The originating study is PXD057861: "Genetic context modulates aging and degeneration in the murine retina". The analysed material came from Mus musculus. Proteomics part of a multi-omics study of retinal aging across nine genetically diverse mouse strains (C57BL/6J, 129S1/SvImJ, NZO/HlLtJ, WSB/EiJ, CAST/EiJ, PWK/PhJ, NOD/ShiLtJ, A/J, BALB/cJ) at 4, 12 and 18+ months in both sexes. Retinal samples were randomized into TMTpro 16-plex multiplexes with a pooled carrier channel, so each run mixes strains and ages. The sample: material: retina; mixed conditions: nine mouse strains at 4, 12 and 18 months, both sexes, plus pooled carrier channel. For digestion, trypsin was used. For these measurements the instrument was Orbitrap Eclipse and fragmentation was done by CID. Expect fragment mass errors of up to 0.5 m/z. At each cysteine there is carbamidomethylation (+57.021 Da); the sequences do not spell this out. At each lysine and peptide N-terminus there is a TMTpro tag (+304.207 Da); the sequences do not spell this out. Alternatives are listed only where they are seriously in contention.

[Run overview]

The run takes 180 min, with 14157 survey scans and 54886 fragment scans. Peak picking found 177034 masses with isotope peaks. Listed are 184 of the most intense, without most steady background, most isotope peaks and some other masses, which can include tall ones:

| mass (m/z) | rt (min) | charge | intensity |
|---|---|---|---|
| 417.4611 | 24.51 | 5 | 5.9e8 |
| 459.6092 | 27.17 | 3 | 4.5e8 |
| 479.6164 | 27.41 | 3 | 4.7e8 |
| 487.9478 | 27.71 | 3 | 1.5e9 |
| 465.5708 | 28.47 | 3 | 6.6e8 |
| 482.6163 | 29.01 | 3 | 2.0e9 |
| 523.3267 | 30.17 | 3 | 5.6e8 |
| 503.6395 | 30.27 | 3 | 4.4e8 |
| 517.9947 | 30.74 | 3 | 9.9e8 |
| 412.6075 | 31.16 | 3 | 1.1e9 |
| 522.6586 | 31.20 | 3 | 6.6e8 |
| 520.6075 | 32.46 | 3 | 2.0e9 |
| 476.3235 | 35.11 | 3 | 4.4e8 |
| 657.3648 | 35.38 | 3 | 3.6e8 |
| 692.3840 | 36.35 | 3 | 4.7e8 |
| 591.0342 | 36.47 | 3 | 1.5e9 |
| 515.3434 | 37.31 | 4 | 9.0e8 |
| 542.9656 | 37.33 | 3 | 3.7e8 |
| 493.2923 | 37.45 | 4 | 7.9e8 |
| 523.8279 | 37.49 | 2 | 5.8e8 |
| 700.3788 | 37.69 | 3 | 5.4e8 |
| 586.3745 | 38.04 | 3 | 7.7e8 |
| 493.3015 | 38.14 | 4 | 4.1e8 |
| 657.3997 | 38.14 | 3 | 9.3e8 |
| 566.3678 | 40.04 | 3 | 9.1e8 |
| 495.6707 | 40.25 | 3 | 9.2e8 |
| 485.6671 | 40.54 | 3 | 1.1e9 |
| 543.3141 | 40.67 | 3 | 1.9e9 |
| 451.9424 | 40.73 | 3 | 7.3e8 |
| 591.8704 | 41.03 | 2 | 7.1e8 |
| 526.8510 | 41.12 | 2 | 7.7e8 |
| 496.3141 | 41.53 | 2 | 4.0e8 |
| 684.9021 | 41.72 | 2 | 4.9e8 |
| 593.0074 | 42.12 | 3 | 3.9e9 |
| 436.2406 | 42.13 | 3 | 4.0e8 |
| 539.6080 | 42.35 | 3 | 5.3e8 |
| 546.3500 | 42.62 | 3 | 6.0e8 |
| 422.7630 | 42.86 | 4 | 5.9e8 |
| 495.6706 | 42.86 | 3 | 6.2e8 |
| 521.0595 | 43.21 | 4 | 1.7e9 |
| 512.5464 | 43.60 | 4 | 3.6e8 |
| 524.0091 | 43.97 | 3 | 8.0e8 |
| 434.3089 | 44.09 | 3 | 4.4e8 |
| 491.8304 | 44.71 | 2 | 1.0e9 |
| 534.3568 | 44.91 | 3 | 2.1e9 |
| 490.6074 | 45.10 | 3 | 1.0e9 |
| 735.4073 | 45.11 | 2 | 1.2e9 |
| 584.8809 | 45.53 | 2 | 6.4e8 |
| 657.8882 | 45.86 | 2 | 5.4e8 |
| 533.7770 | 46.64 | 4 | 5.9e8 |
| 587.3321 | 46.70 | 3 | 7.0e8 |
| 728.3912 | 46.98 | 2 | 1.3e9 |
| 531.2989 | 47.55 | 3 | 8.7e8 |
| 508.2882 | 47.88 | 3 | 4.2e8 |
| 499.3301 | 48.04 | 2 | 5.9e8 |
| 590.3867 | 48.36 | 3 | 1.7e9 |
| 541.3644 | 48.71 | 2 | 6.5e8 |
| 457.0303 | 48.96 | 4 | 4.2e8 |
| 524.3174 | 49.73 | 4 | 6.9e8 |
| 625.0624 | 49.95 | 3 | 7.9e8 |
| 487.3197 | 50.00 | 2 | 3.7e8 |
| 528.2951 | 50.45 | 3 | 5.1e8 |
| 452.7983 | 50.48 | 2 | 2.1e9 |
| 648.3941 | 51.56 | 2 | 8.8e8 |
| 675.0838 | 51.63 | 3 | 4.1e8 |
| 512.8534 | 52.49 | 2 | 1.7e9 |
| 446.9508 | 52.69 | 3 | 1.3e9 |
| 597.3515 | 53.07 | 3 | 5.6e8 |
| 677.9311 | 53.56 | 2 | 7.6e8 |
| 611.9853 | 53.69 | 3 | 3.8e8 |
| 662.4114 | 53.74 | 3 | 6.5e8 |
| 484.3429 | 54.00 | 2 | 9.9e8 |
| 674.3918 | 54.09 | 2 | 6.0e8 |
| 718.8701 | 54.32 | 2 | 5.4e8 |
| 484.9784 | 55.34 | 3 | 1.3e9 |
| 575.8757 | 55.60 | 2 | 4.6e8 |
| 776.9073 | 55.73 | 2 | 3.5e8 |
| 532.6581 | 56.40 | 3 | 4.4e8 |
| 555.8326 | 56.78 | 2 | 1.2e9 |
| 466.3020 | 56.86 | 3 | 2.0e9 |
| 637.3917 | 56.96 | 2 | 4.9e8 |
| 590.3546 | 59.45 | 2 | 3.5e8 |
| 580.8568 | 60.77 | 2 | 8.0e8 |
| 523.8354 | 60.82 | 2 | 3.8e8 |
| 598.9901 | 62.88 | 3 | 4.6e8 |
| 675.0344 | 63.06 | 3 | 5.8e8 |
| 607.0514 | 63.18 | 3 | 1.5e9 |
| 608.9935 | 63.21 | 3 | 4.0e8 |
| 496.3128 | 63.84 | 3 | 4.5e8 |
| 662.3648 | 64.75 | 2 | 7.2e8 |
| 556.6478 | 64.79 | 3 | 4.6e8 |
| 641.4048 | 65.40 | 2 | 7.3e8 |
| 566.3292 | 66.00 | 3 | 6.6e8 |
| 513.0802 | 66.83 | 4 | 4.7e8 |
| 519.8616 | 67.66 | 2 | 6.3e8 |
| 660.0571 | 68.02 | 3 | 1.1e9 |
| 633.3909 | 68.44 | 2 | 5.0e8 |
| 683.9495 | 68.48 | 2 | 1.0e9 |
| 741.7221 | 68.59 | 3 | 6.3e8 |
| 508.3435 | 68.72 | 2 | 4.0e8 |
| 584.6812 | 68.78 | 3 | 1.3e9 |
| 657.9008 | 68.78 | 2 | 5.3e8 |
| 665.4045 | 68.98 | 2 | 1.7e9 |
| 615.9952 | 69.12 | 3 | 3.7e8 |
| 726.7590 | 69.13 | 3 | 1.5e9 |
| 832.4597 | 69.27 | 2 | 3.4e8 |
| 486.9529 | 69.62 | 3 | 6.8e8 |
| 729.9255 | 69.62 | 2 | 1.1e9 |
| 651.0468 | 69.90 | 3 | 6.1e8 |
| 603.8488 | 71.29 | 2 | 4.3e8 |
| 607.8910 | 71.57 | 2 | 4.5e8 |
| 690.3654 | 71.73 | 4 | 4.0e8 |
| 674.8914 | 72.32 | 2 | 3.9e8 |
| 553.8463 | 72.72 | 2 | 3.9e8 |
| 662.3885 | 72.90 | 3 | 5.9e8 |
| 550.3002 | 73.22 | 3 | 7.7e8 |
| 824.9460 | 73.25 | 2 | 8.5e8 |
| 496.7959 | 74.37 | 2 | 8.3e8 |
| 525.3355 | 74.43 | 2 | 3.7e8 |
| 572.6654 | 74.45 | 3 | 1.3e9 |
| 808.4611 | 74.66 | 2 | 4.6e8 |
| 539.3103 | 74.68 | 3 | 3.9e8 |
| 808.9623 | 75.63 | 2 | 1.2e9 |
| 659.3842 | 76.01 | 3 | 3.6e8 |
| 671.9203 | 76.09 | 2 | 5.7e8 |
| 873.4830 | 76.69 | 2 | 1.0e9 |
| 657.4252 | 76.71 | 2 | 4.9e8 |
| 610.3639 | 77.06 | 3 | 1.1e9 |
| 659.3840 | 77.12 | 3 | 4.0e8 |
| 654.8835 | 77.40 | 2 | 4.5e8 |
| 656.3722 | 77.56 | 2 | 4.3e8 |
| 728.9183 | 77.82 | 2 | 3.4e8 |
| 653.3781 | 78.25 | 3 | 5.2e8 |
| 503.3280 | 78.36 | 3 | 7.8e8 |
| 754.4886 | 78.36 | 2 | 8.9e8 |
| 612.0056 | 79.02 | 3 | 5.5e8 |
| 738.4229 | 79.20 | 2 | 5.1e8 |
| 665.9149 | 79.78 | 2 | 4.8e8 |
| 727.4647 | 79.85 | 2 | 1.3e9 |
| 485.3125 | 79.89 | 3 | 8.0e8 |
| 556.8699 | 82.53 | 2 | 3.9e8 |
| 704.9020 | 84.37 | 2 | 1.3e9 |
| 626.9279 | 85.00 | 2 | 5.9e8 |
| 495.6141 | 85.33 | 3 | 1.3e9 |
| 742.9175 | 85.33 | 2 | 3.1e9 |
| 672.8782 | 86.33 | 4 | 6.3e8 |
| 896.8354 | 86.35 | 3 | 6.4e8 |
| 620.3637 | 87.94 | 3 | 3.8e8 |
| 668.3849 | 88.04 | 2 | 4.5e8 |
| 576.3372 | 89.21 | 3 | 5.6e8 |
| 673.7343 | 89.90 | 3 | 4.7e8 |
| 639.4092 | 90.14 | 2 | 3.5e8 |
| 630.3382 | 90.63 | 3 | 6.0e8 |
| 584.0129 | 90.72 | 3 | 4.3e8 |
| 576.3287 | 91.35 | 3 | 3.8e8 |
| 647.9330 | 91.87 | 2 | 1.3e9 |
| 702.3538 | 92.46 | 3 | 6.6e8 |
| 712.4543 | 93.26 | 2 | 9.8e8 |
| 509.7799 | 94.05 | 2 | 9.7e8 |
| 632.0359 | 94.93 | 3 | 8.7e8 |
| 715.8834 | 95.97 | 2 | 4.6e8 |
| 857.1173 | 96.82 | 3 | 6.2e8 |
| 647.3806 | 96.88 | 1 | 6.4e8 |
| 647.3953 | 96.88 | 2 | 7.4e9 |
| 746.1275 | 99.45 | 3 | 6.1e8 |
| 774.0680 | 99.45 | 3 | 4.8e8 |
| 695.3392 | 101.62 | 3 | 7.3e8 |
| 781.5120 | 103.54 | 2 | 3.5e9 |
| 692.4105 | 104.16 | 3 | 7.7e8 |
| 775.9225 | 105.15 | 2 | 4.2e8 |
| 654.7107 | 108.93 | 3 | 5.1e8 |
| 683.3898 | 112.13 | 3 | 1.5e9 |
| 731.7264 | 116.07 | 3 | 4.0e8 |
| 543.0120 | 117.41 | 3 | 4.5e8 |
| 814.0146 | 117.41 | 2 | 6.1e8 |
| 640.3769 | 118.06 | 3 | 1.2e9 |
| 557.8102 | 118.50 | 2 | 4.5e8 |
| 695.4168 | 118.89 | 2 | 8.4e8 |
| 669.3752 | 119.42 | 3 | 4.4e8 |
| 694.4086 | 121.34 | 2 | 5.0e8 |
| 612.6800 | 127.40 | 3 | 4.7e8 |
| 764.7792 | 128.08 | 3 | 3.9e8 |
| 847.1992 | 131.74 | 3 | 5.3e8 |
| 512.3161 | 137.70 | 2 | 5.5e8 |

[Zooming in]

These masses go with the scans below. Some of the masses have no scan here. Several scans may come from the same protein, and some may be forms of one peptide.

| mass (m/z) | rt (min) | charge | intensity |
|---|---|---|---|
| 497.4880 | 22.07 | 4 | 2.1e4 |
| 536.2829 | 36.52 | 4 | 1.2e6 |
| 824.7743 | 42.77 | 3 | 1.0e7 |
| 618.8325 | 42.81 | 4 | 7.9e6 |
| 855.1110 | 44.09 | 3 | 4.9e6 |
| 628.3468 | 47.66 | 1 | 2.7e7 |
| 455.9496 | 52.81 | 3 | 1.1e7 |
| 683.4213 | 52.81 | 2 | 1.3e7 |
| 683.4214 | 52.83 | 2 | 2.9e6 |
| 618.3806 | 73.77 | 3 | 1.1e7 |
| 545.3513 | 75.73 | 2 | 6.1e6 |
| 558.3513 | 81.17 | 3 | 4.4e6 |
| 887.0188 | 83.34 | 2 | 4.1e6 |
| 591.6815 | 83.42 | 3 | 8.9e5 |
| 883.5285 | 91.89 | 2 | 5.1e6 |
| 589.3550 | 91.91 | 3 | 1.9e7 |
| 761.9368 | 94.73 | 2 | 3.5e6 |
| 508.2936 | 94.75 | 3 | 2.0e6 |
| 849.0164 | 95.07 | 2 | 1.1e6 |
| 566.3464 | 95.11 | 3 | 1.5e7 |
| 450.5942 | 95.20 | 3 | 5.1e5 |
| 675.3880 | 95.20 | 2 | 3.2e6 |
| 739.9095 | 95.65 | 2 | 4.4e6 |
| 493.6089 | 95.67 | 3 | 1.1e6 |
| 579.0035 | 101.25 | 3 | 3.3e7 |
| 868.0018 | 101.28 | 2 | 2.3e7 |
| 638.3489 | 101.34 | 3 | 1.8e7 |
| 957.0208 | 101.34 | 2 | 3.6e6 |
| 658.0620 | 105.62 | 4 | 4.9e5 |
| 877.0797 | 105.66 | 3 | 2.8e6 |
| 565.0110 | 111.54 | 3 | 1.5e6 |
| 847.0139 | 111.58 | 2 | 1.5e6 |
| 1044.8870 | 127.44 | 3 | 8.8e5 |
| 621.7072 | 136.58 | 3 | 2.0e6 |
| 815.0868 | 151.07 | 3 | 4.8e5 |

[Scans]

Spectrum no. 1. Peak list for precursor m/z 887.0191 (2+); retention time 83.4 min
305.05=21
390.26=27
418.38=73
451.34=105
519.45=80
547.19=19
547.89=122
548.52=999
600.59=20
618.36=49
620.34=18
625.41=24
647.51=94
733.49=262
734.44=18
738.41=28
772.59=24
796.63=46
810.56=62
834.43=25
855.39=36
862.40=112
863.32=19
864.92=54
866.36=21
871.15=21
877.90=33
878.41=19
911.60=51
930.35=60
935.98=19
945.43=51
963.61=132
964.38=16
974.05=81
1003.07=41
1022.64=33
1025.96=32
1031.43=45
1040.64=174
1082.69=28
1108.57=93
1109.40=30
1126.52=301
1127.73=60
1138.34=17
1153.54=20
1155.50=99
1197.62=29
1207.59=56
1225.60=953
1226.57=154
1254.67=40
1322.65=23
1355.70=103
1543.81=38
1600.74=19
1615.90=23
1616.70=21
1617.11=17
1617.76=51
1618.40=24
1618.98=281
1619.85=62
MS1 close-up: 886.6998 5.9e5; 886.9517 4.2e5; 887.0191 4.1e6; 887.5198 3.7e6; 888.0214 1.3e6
Peak labels:
451.34 → y1
548.52 → y2
620.34 → b3
733.49 → b4
734.44 → b4+i
796.63 → y4
1022.64 → y6-H2O
1040.64 → y6
1197.62 → a8
1207.59 → b8-H2O
1225.60 → b8
1226.57 → b8+i
1322.65 → b9
ID: FAPIMITM[+15.9949]PK
Certainty: 85%
Next best: FAPIM[+15.9949]ITMPK, 10%
The peaks do not settle the modification site.
Source protein: Cartilage intermediate layer protein 1 (Cilp, Q66K08)

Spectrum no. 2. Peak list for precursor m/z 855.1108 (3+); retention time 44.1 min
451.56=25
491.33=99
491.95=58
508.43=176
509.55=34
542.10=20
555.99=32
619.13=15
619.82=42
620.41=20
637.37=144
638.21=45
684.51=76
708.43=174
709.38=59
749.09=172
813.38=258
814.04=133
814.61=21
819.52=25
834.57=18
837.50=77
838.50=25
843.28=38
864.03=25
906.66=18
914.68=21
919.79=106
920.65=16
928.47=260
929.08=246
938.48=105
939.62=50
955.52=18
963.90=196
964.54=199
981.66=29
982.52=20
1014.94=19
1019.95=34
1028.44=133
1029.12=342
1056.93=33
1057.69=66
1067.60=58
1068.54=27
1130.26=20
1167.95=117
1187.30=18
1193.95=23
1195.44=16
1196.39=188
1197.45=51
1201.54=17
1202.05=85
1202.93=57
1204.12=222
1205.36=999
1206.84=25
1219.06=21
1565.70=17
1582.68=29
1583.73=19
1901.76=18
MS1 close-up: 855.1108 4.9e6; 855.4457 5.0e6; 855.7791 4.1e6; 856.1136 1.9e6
Peak labels:
491.33 → y2-NH3 or b3(2+)
508.43 → y2
509.55 → y2+i
555.99 → b4(2+)
619.82 → b5(2+)
620.41 → y3-NH3
637.37 → y3
638.21 → y3+i
684.51 → b6(2+)
708.43 → y4
709.38 → y4+i
749.09 → b7(2+)
813.38 → b8(2+)
819.52 → y5-H2O
837.50 → y5
864.03 → b9(2+)
919.79 → b10-H2O(2+) or b10-NH3(2+)
928.47 → b10(2+)
938.48 → y6
939.62 → y6+i
963.90 → b11(2+)
981.66 → b3
982.52 → b3+i
1028.44 → b12(2+)
1056.93 → b13(2+)
1067.60 → y7
1068.54 → y7+i
1582.68 → y11
1583.73 → y11+i
ID: KEDEQEEETEAEGK
Certainty: 99%
Source protein: Sodium/potassium/calcium exchanger 1 (Slc24a1, Q91WD8)

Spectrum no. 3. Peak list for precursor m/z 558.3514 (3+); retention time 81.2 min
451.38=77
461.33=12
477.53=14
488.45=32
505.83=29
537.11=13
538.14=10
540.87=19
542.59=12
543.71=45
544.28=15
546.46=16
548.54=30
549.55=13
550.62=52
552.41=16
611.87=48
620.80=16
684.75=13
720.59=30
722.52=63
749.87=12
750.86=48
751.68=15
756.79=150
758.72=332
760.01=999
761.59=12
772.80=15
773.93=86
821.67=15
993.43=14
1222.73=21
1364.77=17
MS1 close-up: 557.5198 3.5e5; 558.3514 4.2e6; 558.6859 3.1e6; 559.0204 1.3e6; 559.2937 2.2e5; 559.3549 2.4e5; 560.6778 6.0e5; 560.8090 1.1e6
Peak labels:
451.38 → y1
505.83 → b6(2+)
550.62 → y2
611.87 → b8(2+)
720.59 → y4
821.67 → y5
1222.73 → b8
ID: RPFFTGLVK
Certainty: 90%
Source protein: Nucleoside diphosphate kinase A (Nme1, P15532)

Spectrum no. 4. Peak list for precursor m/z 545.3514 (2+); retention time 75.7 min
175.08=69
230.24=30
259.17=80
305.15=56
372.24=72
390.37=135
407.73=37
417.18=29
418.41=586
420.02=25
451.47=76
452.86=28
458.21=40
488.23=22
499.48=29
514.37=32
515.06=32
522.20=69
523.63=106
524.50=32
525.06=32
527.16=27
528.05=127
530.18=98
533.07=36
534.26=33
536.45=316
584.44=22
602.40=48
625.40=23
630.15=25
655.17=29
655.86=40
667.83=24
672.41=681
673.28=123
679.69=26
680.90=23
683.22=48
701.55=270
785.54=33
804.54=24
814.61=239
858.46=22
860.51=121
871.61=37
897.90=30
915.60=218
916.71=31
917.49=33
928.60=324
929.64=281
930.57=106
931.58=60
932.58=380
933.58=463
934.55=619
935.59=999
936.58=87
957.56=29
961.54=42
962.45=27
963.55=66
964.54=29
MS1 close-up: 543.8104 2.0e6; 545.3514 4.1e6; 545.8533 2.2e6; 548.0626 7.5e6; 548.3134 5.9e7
Peak labels:
175.08 → y1
259.17 → y2-NH3
372.24 → y3-NH3
390.37 → a1
418.41 → b1
536.45 → precursor-H2O(2+)
584.44 → b3-H2O
602.40 → b3
672.41 → y6
673.28 → y6+i
701.55 → b4
814.61 → b5
915.60 → b6
916.71 → b6+i
ID: LPSVLTR
Certainty: 99%
Source protein: Sodium/potassium/calcium exchanger 1 (Slc24a1, Q91WD8) (or a close relative)

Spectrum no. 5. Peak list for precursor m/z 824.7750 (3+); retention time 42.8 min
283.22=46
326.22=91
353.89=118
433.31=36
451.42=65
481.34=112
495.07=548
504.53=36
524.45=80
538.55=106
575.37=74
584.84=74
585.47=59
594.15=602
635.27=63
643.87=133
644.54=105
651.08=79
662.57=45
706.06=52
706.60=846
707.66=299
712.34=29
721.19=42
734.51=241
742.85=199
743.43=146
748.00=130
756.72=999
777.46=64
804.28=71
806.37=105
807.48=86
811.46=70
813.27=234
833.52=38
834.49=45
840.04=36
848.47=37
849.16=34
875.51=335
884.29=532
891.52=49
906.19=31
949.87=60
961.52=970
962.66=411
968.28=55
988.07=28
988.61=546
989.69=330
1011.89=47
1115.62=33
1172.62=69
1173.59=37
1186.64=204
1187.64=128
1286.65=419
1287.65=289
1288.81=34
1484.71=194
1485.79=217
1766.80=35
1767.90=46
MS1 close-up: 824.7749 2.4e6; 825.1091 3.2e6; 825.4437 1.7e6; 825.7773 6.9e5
Peak labels:
353.89 → y4(2+)
451.42 → y1
481.34 → b7(2+)
495.07 → y8(2+)
538.55 → y2
575.37 → b3
584.84 → y10-H2O(2+)
594.15 → y10(2+)
643.87 → b11(2+)
651.08 → y11(2+)
662.57 → b4
706.60 → y4
707.66 → y4+i
742.85 → b13(2+)
756.72 → y14(2+)
777.46 → y5
833.52 → b6
834.49 → y6
848.47 → b16(2+)
884.29 → b17(2+)
891.52 → y7
906.19 → y17(2+)
961.52 → b7
962.66 → b7+i
968.28 → b19(2+)
988.61 → y8
989.69 → y8+i
1115.62 → b9
1172.62 → b10
1173.59 → b10+i
1186.64 → y10
1187.64 → y10+i
1286.65 → b11
1287.65 → b11+i
1484.71 → b13
1485.79 → b13+i
1766.80 → b17
1767.90 → b17+i
ID: QAASGNQPGGNPTPGGAPASK
Certainty: 99%
Source protein: a variant or close relative of Rod cGMP-specific 3',5'-cyclic phosphodiesterase subunit alpha (Pde6a, P27664)

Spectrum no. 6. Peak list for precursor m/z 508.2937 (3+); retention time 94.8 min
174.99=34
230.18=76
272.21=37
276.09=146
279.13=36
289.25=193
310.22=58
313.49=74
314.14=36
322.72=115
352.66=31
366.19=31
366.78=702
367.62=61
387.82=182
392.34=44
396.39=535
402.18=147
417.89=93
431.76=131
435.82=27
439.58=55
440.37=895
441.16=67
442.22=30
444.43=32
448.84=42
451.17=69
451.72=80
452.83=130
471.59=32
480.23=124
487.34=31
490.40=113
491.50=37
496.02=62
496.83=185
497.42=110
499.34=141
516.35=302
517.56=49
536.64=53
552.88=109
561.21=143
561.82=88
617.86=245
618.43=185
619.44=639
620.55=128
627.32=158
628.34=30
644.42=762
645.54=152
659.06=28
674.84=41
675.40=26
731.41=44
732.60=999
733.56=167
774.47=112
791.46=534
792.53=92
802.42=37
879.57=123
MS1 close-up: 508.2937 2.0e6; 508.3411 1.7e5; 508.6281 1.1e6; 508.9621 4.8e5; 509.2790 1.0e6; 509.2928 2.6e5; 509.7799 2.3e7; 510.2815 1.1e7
Peak labels:
272.21 → y2-NH3
289.25 → y2
322.72 → y5(2+)
366.78 → b4(2+)
392.34 → b1
396.39 → y6(2+)
402.18 → y3
440.37 → b5(2+)
452.83 → y7(2+)
487.34 → b2-H2O
499.34 → y4-NH3
516.35 → y4
617.86 → b8(2+)
619.44 → b3
620.55 → b3+i
644.42 → y5
645.54 → y5+i
732.60 → b4
733.56 → b4+i
774.47 → y6-NH3
791.46 → y6
792.53 → y6+i
879.57 → b5
ID: SLNIFQNLNR
Certainty: 99%
Source protein: Rod cGMP-specific 3',5'-cyclic phosphodiesterase subunit alpha (Pde6a, P27664)

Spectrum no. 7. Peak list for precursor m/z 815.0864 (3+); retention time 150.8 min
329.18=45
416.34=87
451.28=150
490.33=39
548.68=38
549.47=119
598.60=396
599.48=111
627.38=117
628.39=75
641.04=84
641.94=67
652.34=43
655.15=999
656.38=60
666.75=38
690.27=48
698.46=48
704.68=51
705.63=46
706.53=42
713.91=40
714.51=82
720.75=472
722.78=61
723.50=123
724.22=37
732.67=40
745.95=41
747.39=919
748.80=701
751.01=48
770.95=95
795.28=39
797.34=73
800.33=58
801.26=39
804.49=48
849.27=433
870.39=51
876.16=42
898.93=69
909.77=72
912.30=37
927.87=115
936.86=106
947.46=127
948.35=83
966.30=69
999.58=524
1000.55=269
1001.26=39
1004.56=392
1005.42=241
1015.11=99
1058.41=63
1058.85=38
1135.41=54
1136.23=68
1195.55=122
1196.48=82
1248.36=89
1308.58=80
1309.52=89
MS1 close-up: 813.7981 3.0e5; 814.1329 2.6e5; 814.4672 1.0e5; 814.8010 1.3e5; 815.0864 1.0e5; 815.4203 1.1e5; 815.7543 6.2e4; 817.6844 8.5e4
Peak labels:
329.18 → y3
416.34 → y4
598.60 → b7(2+)
655.15 → b8(2+)
720.75 → b9(2+)
747.39 → y7
748.80 → b10(2+)
804.49 → b11-H2O(2+)
849.27 → b12(2+)
947.46 → y9
948.35 → y9+i
999.58 → b5
1000.55 → b5+i
1004.56 → y10
1005.42 → y10+i
1195.55 → b7
1196.48 → b7+i
1308.58 → b8
ID: FFDVWPVLMGEAPAYSGPR
Certainty: 99%
Source protein: Rod cGMP-specific 3',5'-cyclic phosphodiesterase subunit alpha (Pde6a, P27664)

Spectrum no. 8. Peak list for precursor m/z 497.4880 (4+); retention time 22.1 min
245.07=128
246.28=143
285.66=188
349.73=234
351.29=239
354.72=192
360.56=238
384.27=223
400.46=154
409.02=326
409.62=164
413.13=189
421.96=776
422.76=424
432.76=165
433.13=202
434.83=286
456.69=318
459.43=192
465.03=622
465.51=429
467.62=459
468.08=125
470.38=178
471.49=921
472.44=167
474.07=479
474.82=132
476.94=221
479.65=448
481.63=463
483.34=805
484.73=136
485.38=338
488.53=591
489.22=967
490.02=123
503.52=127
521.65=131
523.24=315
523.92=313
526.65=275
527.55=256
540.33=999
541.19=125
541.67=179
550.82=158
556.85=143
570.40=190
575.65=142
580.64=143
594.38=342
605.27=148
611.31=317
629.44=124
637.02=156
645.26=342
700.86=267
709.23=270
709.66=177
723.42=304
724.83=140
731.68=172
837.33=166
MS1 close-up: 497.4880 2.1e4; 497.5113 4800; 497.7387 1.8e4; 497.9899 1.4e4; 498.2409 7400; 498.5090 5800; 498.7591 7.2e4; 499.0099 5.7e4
Peak labels:
246.28 → y2
285.66 → b2(2+)
409.02 → y3
465.51 → b9(3+)
489.22 → b10(3+)
523.24 → y4
540.33 → b6(2+)
570.40 → b2
594.38 → y5
645.26 → y11(2+)
709.23 → y12(2+)
723.42 → y6
837.33 → y7
ID: QHQEDHANEANYAR
Certainty: 99%
Source protein: Voltage-dependent L-type calcium channel subunit alpha-1D (Cacna1d, Q99246)

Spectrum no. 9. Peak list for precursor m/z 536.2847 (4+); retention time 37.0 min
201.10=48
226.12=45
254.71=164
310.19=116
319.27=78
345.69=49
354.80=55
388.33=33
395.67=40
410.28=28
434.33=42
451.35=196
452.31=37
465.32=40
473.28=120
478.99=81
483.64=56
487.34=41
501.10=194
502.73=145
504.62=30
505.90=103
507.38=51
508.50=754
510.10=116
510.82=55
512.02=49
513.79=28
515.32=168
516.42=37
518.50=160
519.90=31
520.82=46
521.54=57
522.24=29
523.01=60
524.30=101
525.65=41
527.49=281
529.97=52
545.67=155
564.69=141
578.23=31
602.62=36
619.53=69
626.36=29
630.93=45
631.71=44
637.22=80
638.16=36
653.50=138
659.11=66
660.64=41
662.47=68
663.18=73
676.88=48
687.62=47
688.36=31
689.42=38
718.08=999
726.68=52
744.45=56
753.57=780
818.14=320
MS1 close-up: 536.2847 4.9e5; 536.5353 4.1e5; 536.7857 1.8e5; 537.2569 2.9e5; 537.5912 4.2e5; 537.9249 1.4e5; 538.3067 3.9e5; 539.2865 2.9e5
Peak labels:
254.71 → y2(2+)
451.35 → y1
452.31 → y1+i
508.50 → y2
515.32 → b2-H2O
516.42 → b2-H2O+i
637.22 → y3
638.16 → y3+i
653.50 → b8(2+)
662.47 → b3
718.08 → b9(2+)
753.57 → b10(2+)
818.14 → b11(2+)
ID: EVEQERETEAEGK
Certainty: 99%
Source protein: Sodium/potassium/calcium exchanger 1 (Slc24a1, Q91WD8)

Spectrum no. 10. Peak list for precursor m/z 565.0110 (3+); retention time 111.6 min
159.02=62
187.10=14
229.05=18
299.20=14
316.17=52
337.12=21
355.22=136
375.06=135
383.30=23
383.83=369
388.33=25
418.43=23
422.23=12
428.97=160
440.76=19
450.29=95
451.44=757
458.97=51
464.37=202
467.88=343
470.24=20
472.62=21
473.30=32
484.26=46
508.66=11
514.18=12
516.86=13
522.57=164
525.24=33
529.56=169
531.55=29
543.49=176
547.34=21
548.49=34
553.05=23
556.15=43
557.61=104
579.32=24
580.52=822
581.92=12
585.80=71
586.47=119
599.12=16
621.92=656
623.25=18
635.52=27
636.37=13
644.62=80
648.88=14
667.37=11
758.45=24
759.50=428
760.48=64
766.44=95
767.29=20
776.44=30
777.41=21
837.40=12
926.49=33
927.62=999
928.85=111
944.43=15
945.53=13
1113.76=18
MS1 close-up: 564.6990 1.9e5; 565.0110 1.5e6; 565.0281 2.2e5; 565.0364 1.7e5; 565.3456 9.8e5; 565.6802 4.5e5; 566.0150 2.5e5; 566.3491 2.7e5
Peak labels:
159.02 → W immonium
383.83 → y3(2+)
418.43 → b1
428.97 → b5(2+)
451.44 → y1
458.97 → y5-H2O(2+)
464.37 → b6(2+)
467.88 → y5(2+)
525.24 → y6(2+)
531.55 → b2
548.49 → b7-H2O(2+)
557.61 → b7(2+)
580.52 → y2
621.92 → b8(2+)
644.62 → b3
759.50 → b4
760.48 → b4+i
766.44 → y3
767.29 → y3+i
927.62 → b6
1113.76 → b7
ID: LLLDPAWEK
Certainty: 99%
Source protein: Alpha-actinin-4 (Actn4, P57780) (or a close relative)

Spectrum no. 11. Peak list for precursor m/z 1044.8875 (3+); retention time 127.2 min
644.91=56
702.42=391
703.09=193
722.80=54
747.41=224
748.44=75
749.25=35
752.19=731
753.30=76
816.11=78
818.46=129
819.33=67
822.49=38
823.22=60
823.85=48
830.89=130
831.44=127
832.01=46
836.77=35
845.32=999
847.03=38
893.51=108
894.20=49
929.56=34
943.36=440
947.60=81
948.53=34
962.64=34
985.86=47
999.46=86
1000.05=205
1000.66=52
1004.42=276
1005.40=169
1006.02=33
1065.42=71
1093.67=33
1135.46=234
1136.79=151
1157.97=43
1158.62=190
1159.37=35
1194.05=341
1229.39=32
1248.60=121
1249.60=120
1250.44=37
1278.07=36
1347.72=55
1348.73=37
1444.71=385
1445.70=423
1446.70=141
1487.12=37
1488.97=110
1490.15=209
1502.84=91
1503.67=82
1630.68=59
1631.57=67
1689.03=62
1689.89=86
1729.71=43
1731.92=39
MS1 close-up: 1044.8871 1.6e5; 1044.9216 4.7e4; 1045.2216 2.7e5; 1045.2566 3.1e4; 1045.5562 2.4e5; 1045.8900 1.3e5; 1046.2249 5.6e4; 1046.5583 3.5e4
Compared with scan 7, the neutral mass is about 689.40 Da heavier. Shared peaks include that scan's y7, y9 and y10. Moved by the same mass, divided by the ion's charge: scan 7's b5 to 1689.03 (b8 here), b7(2+) to 943.36 (b10(2+) here), b8(2+) to 1000.05 (b11(2+) here), b10(2+) to 1093.67 (b13(2+) here), b12(2+) to 1194.05 (b15(2+) here).
Peak labels:
644.91 → b5(2+)
702.42 → b6(2+)
722.80 → y14(2+)
747.41 → y7
748.44 → y7+i
752.19 → b7(2+)
816.11 → y15(2+)
818.46 → y8
819.33 → y8+i
845.32 → b8(2+)
893.51 → b9(2+)
943.36 → b10(2+)
947.60 → y9
948.53 → y9+i
1000.05 → b11(2+)
1004.42 → y10
1005.40 → y10+i
1093.67 → b13(2+)
1135.46 → y11
1158.62 → b14(2+)
1194.05 → b15(2+)
1248.60 → y12
1347.72 → y13
1348.73 → y13+i
1444.71 → y14
1445.70 → y14+i
1502.84 → b7
1503.67 → b7+i
1630.68 → y15
1631.57 → y15+i
1689.03 → b8
ID: QKEFFDVWPVLMGEAPAYSGPR
Certainty: 99%
Source protein: Rod cGMP-specific 3',5'-cyclic phosphodiesterase subunit alpha (Pde6a, P27664)

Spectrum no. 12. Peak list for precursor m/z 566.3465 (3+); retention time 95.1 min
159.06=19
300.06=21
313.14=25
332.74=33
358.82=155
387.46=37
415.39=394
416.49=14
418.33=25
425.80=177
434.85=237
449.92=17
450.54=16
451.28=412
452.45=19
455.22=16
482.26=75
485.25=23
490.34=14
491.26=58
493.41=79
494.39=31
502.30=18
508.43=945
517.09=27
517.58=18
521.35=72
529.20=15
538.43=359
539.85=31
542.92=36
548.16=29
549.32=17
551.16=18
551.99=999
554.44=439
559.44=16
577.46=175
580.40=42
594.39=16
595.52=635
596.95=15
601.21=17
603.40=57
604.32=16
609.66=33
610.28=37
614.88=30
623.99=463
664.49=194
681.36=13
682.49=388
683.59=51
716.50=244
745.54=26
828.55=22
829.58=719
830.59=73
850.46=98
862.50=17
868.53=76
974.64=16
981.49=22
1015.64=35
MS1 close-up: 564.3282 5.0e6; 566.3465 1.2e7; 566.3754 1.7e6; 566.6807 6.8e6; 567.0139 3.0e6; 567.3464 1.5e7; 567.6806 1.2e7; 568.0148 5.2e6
Peak labels:
358.82 → b4(2+)
415.39 → b5(2+)
425.80 → y5-H2O(2+)
434.85 → y5(2+)
451.28 → y1
452.45 → y1+i
490.34 → b2
491.26 → y6(2+)
508.43 → b6(2+)
521.35 → y2-NH3
538.43 → y2
542.92 → b7-H2O(2+)
548.16 → y7(2+)
551.99 → b7(2+)
577.46 → y3-H2O
580.40 → b8(2+)
595.52 → y3
603.40 → b3
604.32 → b3+i
614.88 → b9-H2O(2+)
623.99 → b9(2+)
664.49 → y4-H2O
682.49 → y4
683.59 → y4+i
716.50 → b4
829.58 → b5
830.59 → b5+i
850.46 → y5-H2O
868.53 → y5
981.49 → y6
1015.64 → b6
ID: GQILLWSGSK
Certainty: 99%
Source protein: Rod cGMP-specific 3',5'-cyclic phosphodiesterase subunit alpha (Pde6a, P27664)

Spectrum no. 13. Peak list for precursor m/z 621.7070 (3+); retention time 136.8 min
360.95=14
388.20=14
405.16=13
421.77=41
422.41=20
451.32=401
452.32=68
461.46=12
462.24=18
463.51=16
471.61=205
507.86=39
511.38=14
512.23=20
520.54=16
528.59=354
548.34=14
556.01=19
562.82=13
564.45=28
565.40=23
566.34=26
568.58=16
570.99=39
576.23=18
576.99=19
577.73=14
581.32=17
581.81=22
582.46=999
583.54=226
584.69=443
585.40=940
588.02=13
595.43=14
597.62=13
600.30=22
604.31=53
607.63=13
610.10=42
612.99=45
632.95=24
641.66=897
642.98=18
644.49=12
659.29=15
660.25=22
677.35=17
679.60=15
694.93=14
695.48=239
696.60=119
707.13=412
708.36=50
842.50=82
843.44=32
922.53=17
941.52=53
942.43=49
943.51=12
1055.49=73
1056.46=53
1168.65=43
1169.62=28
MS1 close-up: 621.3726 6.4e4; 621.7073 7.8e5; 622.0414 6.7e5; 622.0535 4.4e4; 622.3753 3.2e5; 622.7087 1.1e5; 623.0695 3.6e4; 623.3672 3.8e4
Peak labels:
451.32 → y1
452.32 → y1+i
471.61 → b5(2+)
528.59 → b6(2+)
564.45 → y2-H2O
582.46 → y2
583.54 → y2+i
584.69 → b7(2+) or y7(2+)
641.66 → b8(2+) or y8(2+)
695.48 → y3
696.60 → y3+i
707.13 → b9(2+)
842.50 → b4
843.44 → b4+i
941.52 → b5
1055.49 → b6
1056.46 → b6+i
ID: YLNFVNLIMK
Certainty: 99%
Source protein: Rod cGMP-specific 3',5'-cyclic phosphodiesterase subunit alpha (Pde6a, P27664)

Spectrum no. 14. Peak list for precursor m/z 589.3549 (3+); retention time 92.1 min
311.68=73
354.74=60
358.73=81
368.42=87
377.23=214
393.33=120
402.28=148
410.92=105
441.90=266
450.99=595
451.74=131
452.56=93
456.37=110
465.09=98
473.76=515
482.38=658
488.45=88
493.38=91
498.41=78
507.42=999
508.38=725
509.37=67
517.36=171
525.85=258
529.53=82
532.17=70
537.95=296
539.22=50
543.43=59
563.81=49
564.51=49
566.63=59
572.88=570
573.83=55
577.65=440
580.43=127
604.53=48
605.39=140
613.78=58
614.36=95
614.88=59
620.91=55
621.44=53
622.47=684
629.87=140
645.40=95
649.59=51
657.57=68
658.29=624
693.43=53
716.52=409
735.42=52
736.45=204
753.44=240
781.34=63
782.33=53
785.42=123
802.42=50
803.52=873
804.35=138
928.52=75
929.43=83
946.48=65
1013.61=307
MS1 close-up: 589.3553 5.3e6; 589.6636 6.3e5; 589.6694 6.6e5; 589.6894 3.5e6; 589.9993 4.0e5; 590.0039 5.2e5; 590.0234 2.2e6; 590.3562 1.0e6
Peak labels:
311.68 → y3(2+)
377.23 → y4(2+)
393.33 → b5-H2O(2+)
402.28 → b5(2+)
441.90 → b6-H2O(2+)
450.99 → b6(2+)
482.38 → y6(2+)
498.41 → b7-H2O(2+)
507.42 → b7(2+)
508.38 → y2
509.37 → y2+i
525.85 → y7(2+)
572.88 → b8(2+)
605.39 → y3-NH3
620.91 → b9-H2O(2+)
622.47 → y3
629.87 → b9(2+)
645.40 → b3
658.29 → b10(2+)
716.52 → b4
735.42 → y4-H2O
736.45 → y4-NH3
753.44 → y4
803.52 → b5
804.35 → b5+i
1013.61 → b7
ID: NILASPIMNGK
Certainty: 99%
Source protein: Rod cGMP-specific 3',5'-cyclic phosphodiesterase subunit alpha (Pde6a, P27664)

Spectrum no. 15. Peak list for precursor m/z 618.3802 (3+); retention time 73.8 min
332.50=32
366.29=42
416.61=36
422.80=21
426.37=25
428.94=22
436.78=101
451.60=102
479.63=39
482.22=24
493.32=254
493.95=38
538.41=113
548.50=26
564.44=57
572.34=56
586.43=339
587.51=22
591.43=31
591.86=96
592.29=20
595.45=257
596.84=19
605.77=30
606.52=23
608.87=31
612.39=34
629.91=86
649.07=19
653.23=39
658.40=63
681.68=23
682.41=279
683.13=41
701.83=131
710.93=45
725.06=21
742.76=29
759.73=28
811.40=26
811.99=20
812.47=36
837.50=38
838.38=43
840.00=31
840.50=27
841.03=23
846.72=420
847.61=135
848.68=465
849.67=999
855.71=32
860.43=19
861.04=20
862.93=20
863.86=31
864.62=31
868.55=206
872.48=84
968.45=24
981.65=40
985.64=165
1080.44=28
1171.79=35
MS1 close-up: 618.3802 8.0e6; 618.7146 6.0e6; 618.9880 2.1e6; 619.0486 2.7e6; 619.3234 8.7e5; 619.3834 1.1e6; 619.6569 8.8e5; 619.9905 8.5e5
Against scan 12, this peptide measures about 156.10 Da heavier. Shared peaks include scan 12's y2, y3, y4, y5 and y6. Shifted by that mass, divided by the ion's charge: that scan's b4 to 872.48 (b5 here), b4(2+) to 436.78 (b5(2+) here), b5 to 985.64 (b6 here), b5(2+) to 493.32 (b6(2+) here), b6 to 1171.79 (b7 here).
Peak labels:
436.78 → b5(2+)
493.32 → b6(2+)
538.41 → y2
586.43 → b7(2+)
595.45 → y3
629.91 → b8(2+)
658.40 → b9(2+)
682.41 → y4
701.83 → b10(2+)
868.55 → y5
872.48 → b5
981.65 → y6
985.64 → b6
1171.79 → b7
ID: RGQILLWSGSK
Certainty: 99%
Source protein: Rod cGMP-specific 3',5'-cyclic phosphodiesterase subunit alpha (Pde6a, P27664)

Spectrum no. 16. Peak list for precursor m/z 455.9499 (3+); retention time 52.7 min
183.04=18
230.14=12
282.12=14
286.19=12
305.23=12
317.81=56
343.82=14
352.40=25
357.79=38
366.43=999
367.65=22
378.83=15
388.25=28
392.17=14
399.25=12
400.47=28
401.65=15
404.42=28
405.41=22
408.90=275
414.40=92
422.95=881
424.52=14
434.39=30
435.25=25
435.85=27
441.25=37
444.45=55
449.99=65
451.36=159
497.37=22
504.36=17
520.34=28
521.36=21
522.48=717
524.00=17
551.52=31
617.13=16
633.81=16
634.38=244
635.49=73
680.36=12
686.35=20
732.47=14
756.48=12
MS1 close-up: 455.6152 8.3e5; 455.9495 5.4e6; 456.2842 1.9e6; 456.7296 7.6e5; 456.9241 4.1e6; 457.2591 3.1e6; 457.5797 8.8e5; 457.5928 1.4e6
Peak labels:
366.43 → b4(2+)
422.95 → b5(2+)
434.39 → y1-NH3
451.36 → y1
520.34 → b2
522.48 → y2
634.38 → b3
ID: SQNPLAK
Certainty: 99%
Source protein: Rod cGMP-specific 3',5'-cyclic phosphodiesterase subunit alpha (Pde6a, P27664) (or a close relative)

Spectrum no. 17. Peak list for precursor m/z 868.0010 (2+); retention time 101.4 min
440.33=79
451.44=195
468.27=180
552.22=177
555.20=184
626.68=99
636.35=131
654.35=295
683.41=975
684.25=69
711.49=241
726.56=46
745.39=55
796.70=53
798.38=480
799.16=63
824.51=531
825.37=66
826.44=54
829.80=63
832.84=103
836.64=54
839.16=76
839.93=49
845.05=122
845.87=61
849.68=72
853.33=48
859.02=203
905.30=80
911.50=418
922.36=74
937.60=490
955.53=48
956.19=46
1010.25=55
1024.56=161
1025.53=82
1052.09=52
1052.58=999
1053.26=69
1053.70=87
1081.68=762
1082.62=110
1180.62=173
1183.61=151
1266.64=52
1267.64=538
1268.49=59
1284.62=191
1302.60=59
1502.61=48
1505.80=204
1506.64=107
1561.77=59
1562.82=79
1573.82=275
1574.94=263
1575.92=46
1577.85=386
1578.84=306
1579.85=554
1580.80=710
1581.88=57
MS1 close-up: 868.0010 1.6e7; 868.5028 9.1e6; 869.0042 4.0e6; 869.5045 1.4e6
Peak labels:
440.33 → a1
451.44 → y1
468.27 → b1
552.22 → y2
555.20 → b2
636.35 → b3-H2O
654.35 → b3
683.41 → y3
684.25 → y3+i
711.49 → b4
798.38 → y4
824.51 → b5
825.37 → b5+i
859.02 → precursor-H2O(2+)
911.50 → y5
937.60 → b6
1024.56 → y6
1025.53 → y6+i
1052.58 → b7
1081.68 → y7
1082.62 → y7+i
1180.62 → y8
1183.61 → b8
1266.64 → b9-H2O
1267.64 → y9
1268.49 → y9+i
1284.62 → b9
ID: YSVGLLDMTK
Certainty: 99%
Source protein: Rod cGMP-specific 3',5'-cyclic phosphodiesterase subunit alpha (Pde6a, P27664) (or a close relative)

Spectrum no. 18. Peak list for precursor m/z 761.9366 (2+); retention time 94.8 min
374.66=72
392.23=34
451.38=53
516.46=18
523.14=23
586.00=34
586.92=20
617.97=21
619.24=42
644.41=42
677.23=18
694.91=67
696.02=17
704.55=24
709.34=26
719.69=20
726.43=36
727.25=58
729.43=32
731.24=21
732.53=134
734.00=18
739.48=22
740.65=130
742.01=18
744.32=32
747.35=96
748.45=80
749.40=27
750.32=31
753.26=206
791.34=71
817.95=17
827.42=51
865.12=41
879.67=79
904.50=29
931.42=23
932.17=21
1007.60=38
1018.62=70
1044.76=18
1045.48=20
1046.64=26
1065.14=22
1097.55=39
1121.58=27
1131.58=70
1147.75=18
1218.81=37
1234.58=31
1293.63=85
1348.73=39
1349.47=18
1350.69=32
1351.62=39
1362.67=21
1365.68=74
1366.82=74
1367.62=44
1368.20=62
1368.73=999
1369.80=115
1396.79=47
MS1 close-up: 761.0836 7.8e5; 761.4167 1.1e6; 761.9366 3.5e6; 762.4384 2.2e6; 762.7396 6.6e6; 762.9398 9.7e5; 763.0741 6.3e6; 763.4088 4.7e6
The same neutral mass as scan 6, in a different charge state and at about the same time. Recurring here: scan 6's b1, b4, b5, y5 and y6.
Peak labels:
392.23 → b1
644.41 → y5
704.55 → a4
732.53 → b4
753.26 → precursor-H2O(2+)
791.34 → y6
879.67 → b5
904.50 → y7
1007.60 → b6
1018.62 → y8
1121.58 → b7
1131.58 → y9
1348.73 → b9
ID: SLNIFQNLNR
Certainty: 99%
Source protein: Rod cGMP-specific 3',5'-cyclic phosphodiesterase subunit alpha (Pde6a, P27664)

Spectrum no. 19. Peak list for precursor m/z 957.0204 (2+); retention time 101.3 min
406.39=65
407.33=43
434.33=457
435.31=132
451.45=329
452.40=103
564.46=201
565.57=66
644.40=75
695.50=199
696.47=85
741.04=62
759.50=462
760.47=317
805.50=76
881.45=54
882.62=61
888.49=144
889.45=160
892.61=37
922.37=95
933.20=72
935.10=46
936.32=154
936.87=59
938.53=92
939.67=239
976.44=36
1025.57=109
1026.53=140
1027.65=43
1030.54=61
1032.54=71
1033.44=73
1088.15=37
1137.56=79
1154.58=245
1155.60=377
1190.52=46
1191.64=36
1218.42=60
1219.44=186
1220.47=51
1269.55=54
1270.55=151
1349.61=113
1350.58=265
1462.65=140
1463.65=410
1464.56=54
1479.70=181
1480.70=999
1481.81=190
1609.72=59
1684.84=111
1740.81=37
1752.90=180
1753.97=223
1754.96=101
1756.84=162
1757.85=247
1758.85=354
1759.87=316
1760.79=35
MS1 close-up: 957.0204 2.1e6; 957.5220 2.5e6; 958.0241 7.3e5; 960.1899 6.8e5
Peak labels:
406.39 → a1
434.33 → b1
435.31 → b1+i
451.45 → y1
452.40 → y1+i
564.46 → y2
565.57 → y2+i
644.40 → b3
695.50 → y3
696.47 → y3+i
759.50 → b4
881.45 → y4
888.49 → b5
938.53 → y5
1025.57 → y6
1032.54 → b7
1137.56 → y7-NH3
1154.58 → y7
1269.55 → y8
1349.61 → b9
1462.65 → b10
1479.70 → y10
ID: EPLDESGWMIK
Certainty: 99%
Source protein: Rod cGMP-specific 3',5'-cyclic phosphodiesterase subunit alpha (Pde6a, P27664)

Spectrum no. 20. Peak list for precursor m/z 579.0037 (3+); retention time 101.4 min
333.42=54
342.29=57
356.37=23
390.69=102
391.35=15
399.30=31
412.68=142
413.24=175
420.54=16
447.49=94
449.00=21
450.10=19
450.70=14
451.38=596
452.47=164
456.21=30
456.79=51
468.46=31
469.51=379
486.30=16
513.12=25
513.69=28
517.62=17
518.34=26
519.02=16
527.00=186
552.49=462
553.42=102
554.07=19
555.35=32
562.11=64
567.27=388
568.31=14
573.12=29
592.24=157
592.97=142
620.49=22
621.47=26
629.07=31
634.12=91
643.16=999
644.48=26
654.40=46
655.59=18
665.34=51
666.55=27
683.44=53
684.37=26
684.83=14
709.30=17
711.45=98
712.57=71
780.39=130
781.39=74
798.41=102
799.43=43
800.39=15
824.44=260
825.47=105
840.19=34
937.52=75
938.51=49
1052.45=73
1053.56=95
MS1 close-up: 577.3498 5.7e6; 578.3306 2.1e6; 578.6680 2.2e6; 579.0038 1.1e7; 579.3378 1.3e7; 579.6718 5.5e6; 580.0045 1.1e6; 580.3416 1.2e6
Same neutral mass as scan 17, in a different charge state and at about the same time. The peaks in common include scan 17's b4, b5, b6, b7, y1, y2, y3 and y4.
Peak labels:
413.24 → b5(2+)
447.49 → y5-H2O(2+)
451.38 → y1
452.47 → y1+i
456.21 → y5(2+)
469.51 → b6(2+)
527.00 → b7(2+)
552.49 → y2
553.42 → y2+i
555.35 → b2
592.24 → b8(2+)
634.12 → b9-H2O(2+) or y9(2+)
643.16 → b9(2+)
654.40 → b3
655.59 → b3+i
665.34 → y3-H2O
683.44 → y3
684.37 → y3+i
711.45 → b4
780.39 → y4-H2O
798.41 → y4
799.43 → y4+i
824.44 → b5
825.47 → b5+i
937.52 → b6
938.51 → b6+i
1052.45 → b7
ID: YSVGLLDMTK
Certainty: 99%
Source protein: Rod cGMP-specific 3',5'-cyclic phosphodiesterase subunit alpha (Pde6a, P27664) (or a close relative)

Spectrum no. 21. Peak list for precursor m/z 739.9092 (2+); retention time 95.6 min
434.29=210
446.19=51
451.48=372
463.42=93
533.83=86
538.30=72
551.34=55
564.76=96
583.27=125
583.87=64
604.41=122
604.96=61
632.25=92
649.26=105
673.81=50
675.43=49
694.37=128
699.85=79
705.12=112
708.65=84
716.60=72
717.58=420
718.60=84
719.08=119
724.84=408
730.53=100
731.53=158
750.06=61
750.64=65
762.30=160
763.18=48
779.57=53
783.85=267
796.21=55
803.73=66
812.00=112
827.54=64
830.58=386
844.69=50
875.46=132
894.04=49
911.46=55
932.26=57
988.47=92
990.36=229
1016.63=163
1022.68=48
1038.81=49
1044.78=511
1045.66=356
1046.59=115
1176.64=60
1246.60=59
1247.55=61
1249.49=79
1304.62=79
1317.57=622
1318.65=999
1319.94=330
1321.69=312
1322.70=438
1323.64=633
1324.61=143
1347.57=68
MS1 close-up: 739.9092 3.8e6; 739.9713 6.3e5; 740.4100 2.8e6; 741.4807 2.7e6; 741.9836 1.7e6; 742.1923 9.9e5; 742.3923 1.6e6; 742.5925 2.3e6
Peak labels:
434.29 → b1
446.19 → y3-NH3
463.42 → a2
604.41 → b3
632.25 → y4-NH3
649.26 → y4
717.58 → b4
718.60 → b4+i
762.30 → y5
763.18 → y5+i
830.58 → b5
875.46 → y6
988.47 → y7
1016.63 → b6
1176.64 → b7
1304.62 → b8
ID: EGLLLWCQR
Certainty: 99%
Source protein: Alpha-actinin-4 (Actn4, P57780) (or a close relative)

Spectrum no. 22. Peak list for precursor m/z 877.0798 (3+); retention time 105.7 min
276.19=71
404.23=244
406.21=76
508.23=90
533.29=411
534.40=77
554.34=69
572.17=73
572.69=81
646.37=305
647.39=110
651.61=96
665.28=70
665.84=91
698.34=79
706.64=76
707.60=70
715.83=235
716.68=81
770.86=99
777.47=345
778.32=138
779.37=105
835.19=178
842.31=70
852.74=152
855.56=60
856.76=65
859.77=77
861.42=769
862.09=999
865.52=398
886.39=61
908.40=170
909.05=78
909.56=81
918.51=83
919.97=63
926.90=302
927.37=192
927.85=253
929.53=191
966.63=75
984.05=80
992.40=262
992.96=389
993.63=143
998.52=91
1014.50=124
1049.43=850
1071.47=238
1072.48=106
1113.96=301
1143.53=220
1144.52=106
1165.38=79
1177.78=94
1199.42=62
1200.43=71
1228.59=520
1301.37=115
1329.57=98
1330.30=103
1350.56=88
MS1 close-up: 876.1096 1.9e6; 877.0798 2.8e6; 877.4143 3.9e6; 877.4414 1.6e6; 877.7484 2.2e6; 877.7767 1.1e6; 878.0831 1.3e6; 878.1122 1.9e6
Peak labels:
276.19 → y2
404.23 → y3
406.21 → b1
533.29 → y4
534.40 → y4+i
646.37 → y5
647.39 → y5+i
665.28 → b8(2+)
698.34 → b3
715.83 → b9(2+)
770.86 → b10-H2O(2+)
777.47 → y6
778.32 → y6+i
861.42 → b11(2+)
886.39 → b5
908.40 → y7
926.90 → b12(2+)
966.63 → y15(2+)
992.40 → b13(2+)
1014.50 → b6
1049.43 → b14(2+)
1071.47 → y8
1072.48 → y8+i
1113.96 → b15(2+)
1143.53 → b7
1144.52 → b7+i
1177.78 → b16(2+)
1199.42 → y9
1329.57 → b8
ID: TYESTQEWTQYMMLEQTR
Certainty: 99%
Source protein: Rod cGMP-specific 3',5'-cyclic phosphodiesterase subunit alpha (Pde6a, P27664)

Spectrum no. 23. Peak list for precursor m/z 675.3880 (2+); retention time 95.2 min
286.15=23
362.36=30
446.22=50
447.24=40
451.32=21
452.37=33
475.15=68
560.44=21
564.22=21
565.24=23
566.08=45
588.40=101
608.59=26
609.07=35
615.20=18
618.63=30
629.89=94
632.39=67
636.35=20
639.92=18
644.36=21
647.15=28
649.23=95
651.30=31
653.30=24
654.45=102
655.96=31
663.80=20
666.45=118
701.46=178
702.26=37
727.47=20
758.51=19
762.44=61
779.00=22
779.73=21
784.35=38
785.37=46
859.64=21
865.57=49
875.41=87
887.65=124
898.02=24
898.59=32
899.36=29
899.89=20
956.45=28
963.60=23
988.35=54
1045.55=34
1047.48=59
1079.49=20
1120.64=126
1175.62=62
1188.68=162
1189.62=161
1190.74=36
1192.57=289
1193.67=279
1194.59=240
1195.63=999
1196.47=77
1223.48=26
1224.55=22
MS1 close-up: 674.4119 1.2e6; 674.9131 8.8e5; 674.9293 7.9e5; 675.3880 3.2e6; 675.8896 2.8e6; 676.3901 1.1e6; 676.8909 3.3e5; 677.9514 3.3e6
Against scan 21, this peptide measures about 129.04 Da lighter. Recurring here: scan 21's y4, y5 and y6. Moved by the same mass: scan 21's b3 to 475.15 (b2 here), b4 to 588.40 (b3 here), b5 to 701.46 (b4 here), b6 to 887.65 (b5 here), b7 to 1047.48 (b6 here).
Peak labels:
286.15 → y2-NH3
362.36 → b1
446.22 → y3-NH3
475.15 → b2
560.44 → a3
588.40 → b3
649.23 → y4
666.45 → precursor-H2O(2+)
701.46 → b4
702.26 → b4+i
762.44 → y5
875.41 → y6
887.65 → b5
1047.48 → b6
1175.62 → b7
ID: GLLLWCQR
Certainty: 99%
Source protein: Alpha-actinin-4 (Actn4, P57780) (or a close relative)

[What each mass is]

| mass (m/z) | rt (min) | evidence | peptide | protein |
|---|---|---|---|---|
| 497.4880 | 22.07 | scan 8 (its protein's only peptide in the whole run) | QHQEDHANEANYAR | Cacna1d (rests on one peptide) |
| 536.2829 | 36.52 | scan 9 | EVEQERETEAEGK | Slc24a1 |
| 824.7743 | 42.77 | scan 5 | QAASGNQPGGNPTPGGAPASK | a variant or close relative of Pde6a |
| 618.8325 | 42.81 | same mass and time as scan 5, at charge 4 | QAASGNQPGGNPTPGGAPASK | a variant or close relative of Pde6a |
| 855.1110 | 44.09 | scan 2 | KEDEQEEETEAEGK | Slc24a1 |
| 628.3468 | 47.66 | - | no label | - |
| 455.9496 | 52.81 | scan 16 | SQNPLAK | Pde6a (or a close relative) |
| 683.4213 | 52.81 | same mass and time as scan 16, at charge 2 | SQNPLAK | Pde6a (or a close relative) |
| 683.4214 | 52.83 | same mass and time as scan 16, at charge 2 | SQNPLAK | Pde6a (or a close relative) |
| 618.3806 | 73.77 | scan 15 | RGQILLWSGSK | Pde6a |
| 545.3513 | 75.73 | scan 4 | LPSVLTR | Slc24a1 (or a close relative) |
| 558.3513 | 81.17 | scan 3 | RPFFTGLVK | Nme1 |
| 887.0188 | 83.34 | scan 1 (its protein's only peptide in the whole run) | FAPIMITM[+15.9949]PK (site uncertain) | Cilp (rests on one peptide) |
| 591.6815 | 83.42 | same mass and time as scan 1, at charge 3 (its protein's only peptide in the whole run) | FAPIMITM[+15.9949]PK (site uncertain) | Cilp (rests on one peptide) |
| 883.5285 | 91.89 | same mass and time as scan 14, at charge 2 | NILASPIMNGK | Pde6a |
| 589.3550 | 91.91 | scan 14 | NILASPIMNGK | Pde6a |
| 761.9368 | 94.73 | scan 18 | SLNIFQNLNR | Pde6a |
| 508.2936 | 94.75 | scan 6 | SLNIFQNLNR | Pde6a |
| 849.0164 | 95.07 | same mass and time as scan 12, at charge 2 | GQILLWSGSK | Pde6a |
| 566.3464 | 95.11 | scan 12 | GQILLWSGSK | Pde6a |
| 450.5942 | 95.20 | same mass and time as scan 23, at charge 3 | GLLLWCQR | Actn4 (or a close relative) |
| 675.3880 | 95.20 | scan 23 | GLLLWCQR | Actn4 (or a close relative) |
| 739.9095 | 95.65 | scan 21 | EGLLLWCQR | Actn4 (or a close relative) |
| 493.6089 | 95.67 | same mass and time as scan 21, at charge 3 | EGLLLWCQR | Actn4 (or a close relative) |
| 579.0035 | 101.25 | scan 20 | YSVGLLDMTK | Pde6a (or a close relative) |
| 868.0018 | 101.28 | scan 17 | YSVGLLDMTK | Pde6a (or a close relative) |
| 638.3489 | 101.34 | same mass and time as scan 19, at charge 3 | EPLDESGWMIK | Pde6a |
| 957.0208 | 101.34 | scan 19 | EPLDESGWMIK | Pde6a |
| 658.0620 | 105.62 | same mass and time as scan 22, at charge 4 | TYESTQEWTQYMMLEQTR | Pde6a |
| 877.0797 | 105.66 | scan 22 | TYESTQEWTQYMMLEQTR | Pde6a |
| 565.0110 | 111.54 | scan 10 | LLLDPAWEK | Actn4 (or a close relative) |
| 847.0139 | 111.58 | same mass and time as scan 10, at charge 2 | LLLDPAWEK | Actn4 (or a close relative) |
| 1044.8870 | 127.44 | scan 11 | QKEFFDVWPVLMGEAPAYSGPR | Pde6a |
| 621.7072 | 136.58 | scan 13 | YLNFVNLIMK | Pde6a |
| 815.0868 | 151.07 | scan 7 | FFDVWPVLMGEAPAYSGPR | Pde6a |

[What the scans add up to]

- Scans 2, 4 and 9: 3 peptides of Sodium/potassium/calcium exchanger 1 (Slc24a1, Q91WD8). These scans cover residues 616-622, 749-762 and 837-849 of its 1130 residues. 1 of the peptides could also come from a close relative.
- Scans 5, 6, 7, 11, 12, 13, 14, 15, 16, 17, 18, 19, 20 and 22: 12 peptides of Rod cGMP-specific 3',5'-cyclic phosphodiesterase subunit alpha (Pde6a, P27664) or of its close relatives.
- Scans 10, 21 and 23: 3 peptides of Alpha-actinin-4 (Actn4, P57780). These scans cover residues 43-51 and 168-176 of its 912 residues. Each could also come from a close relative.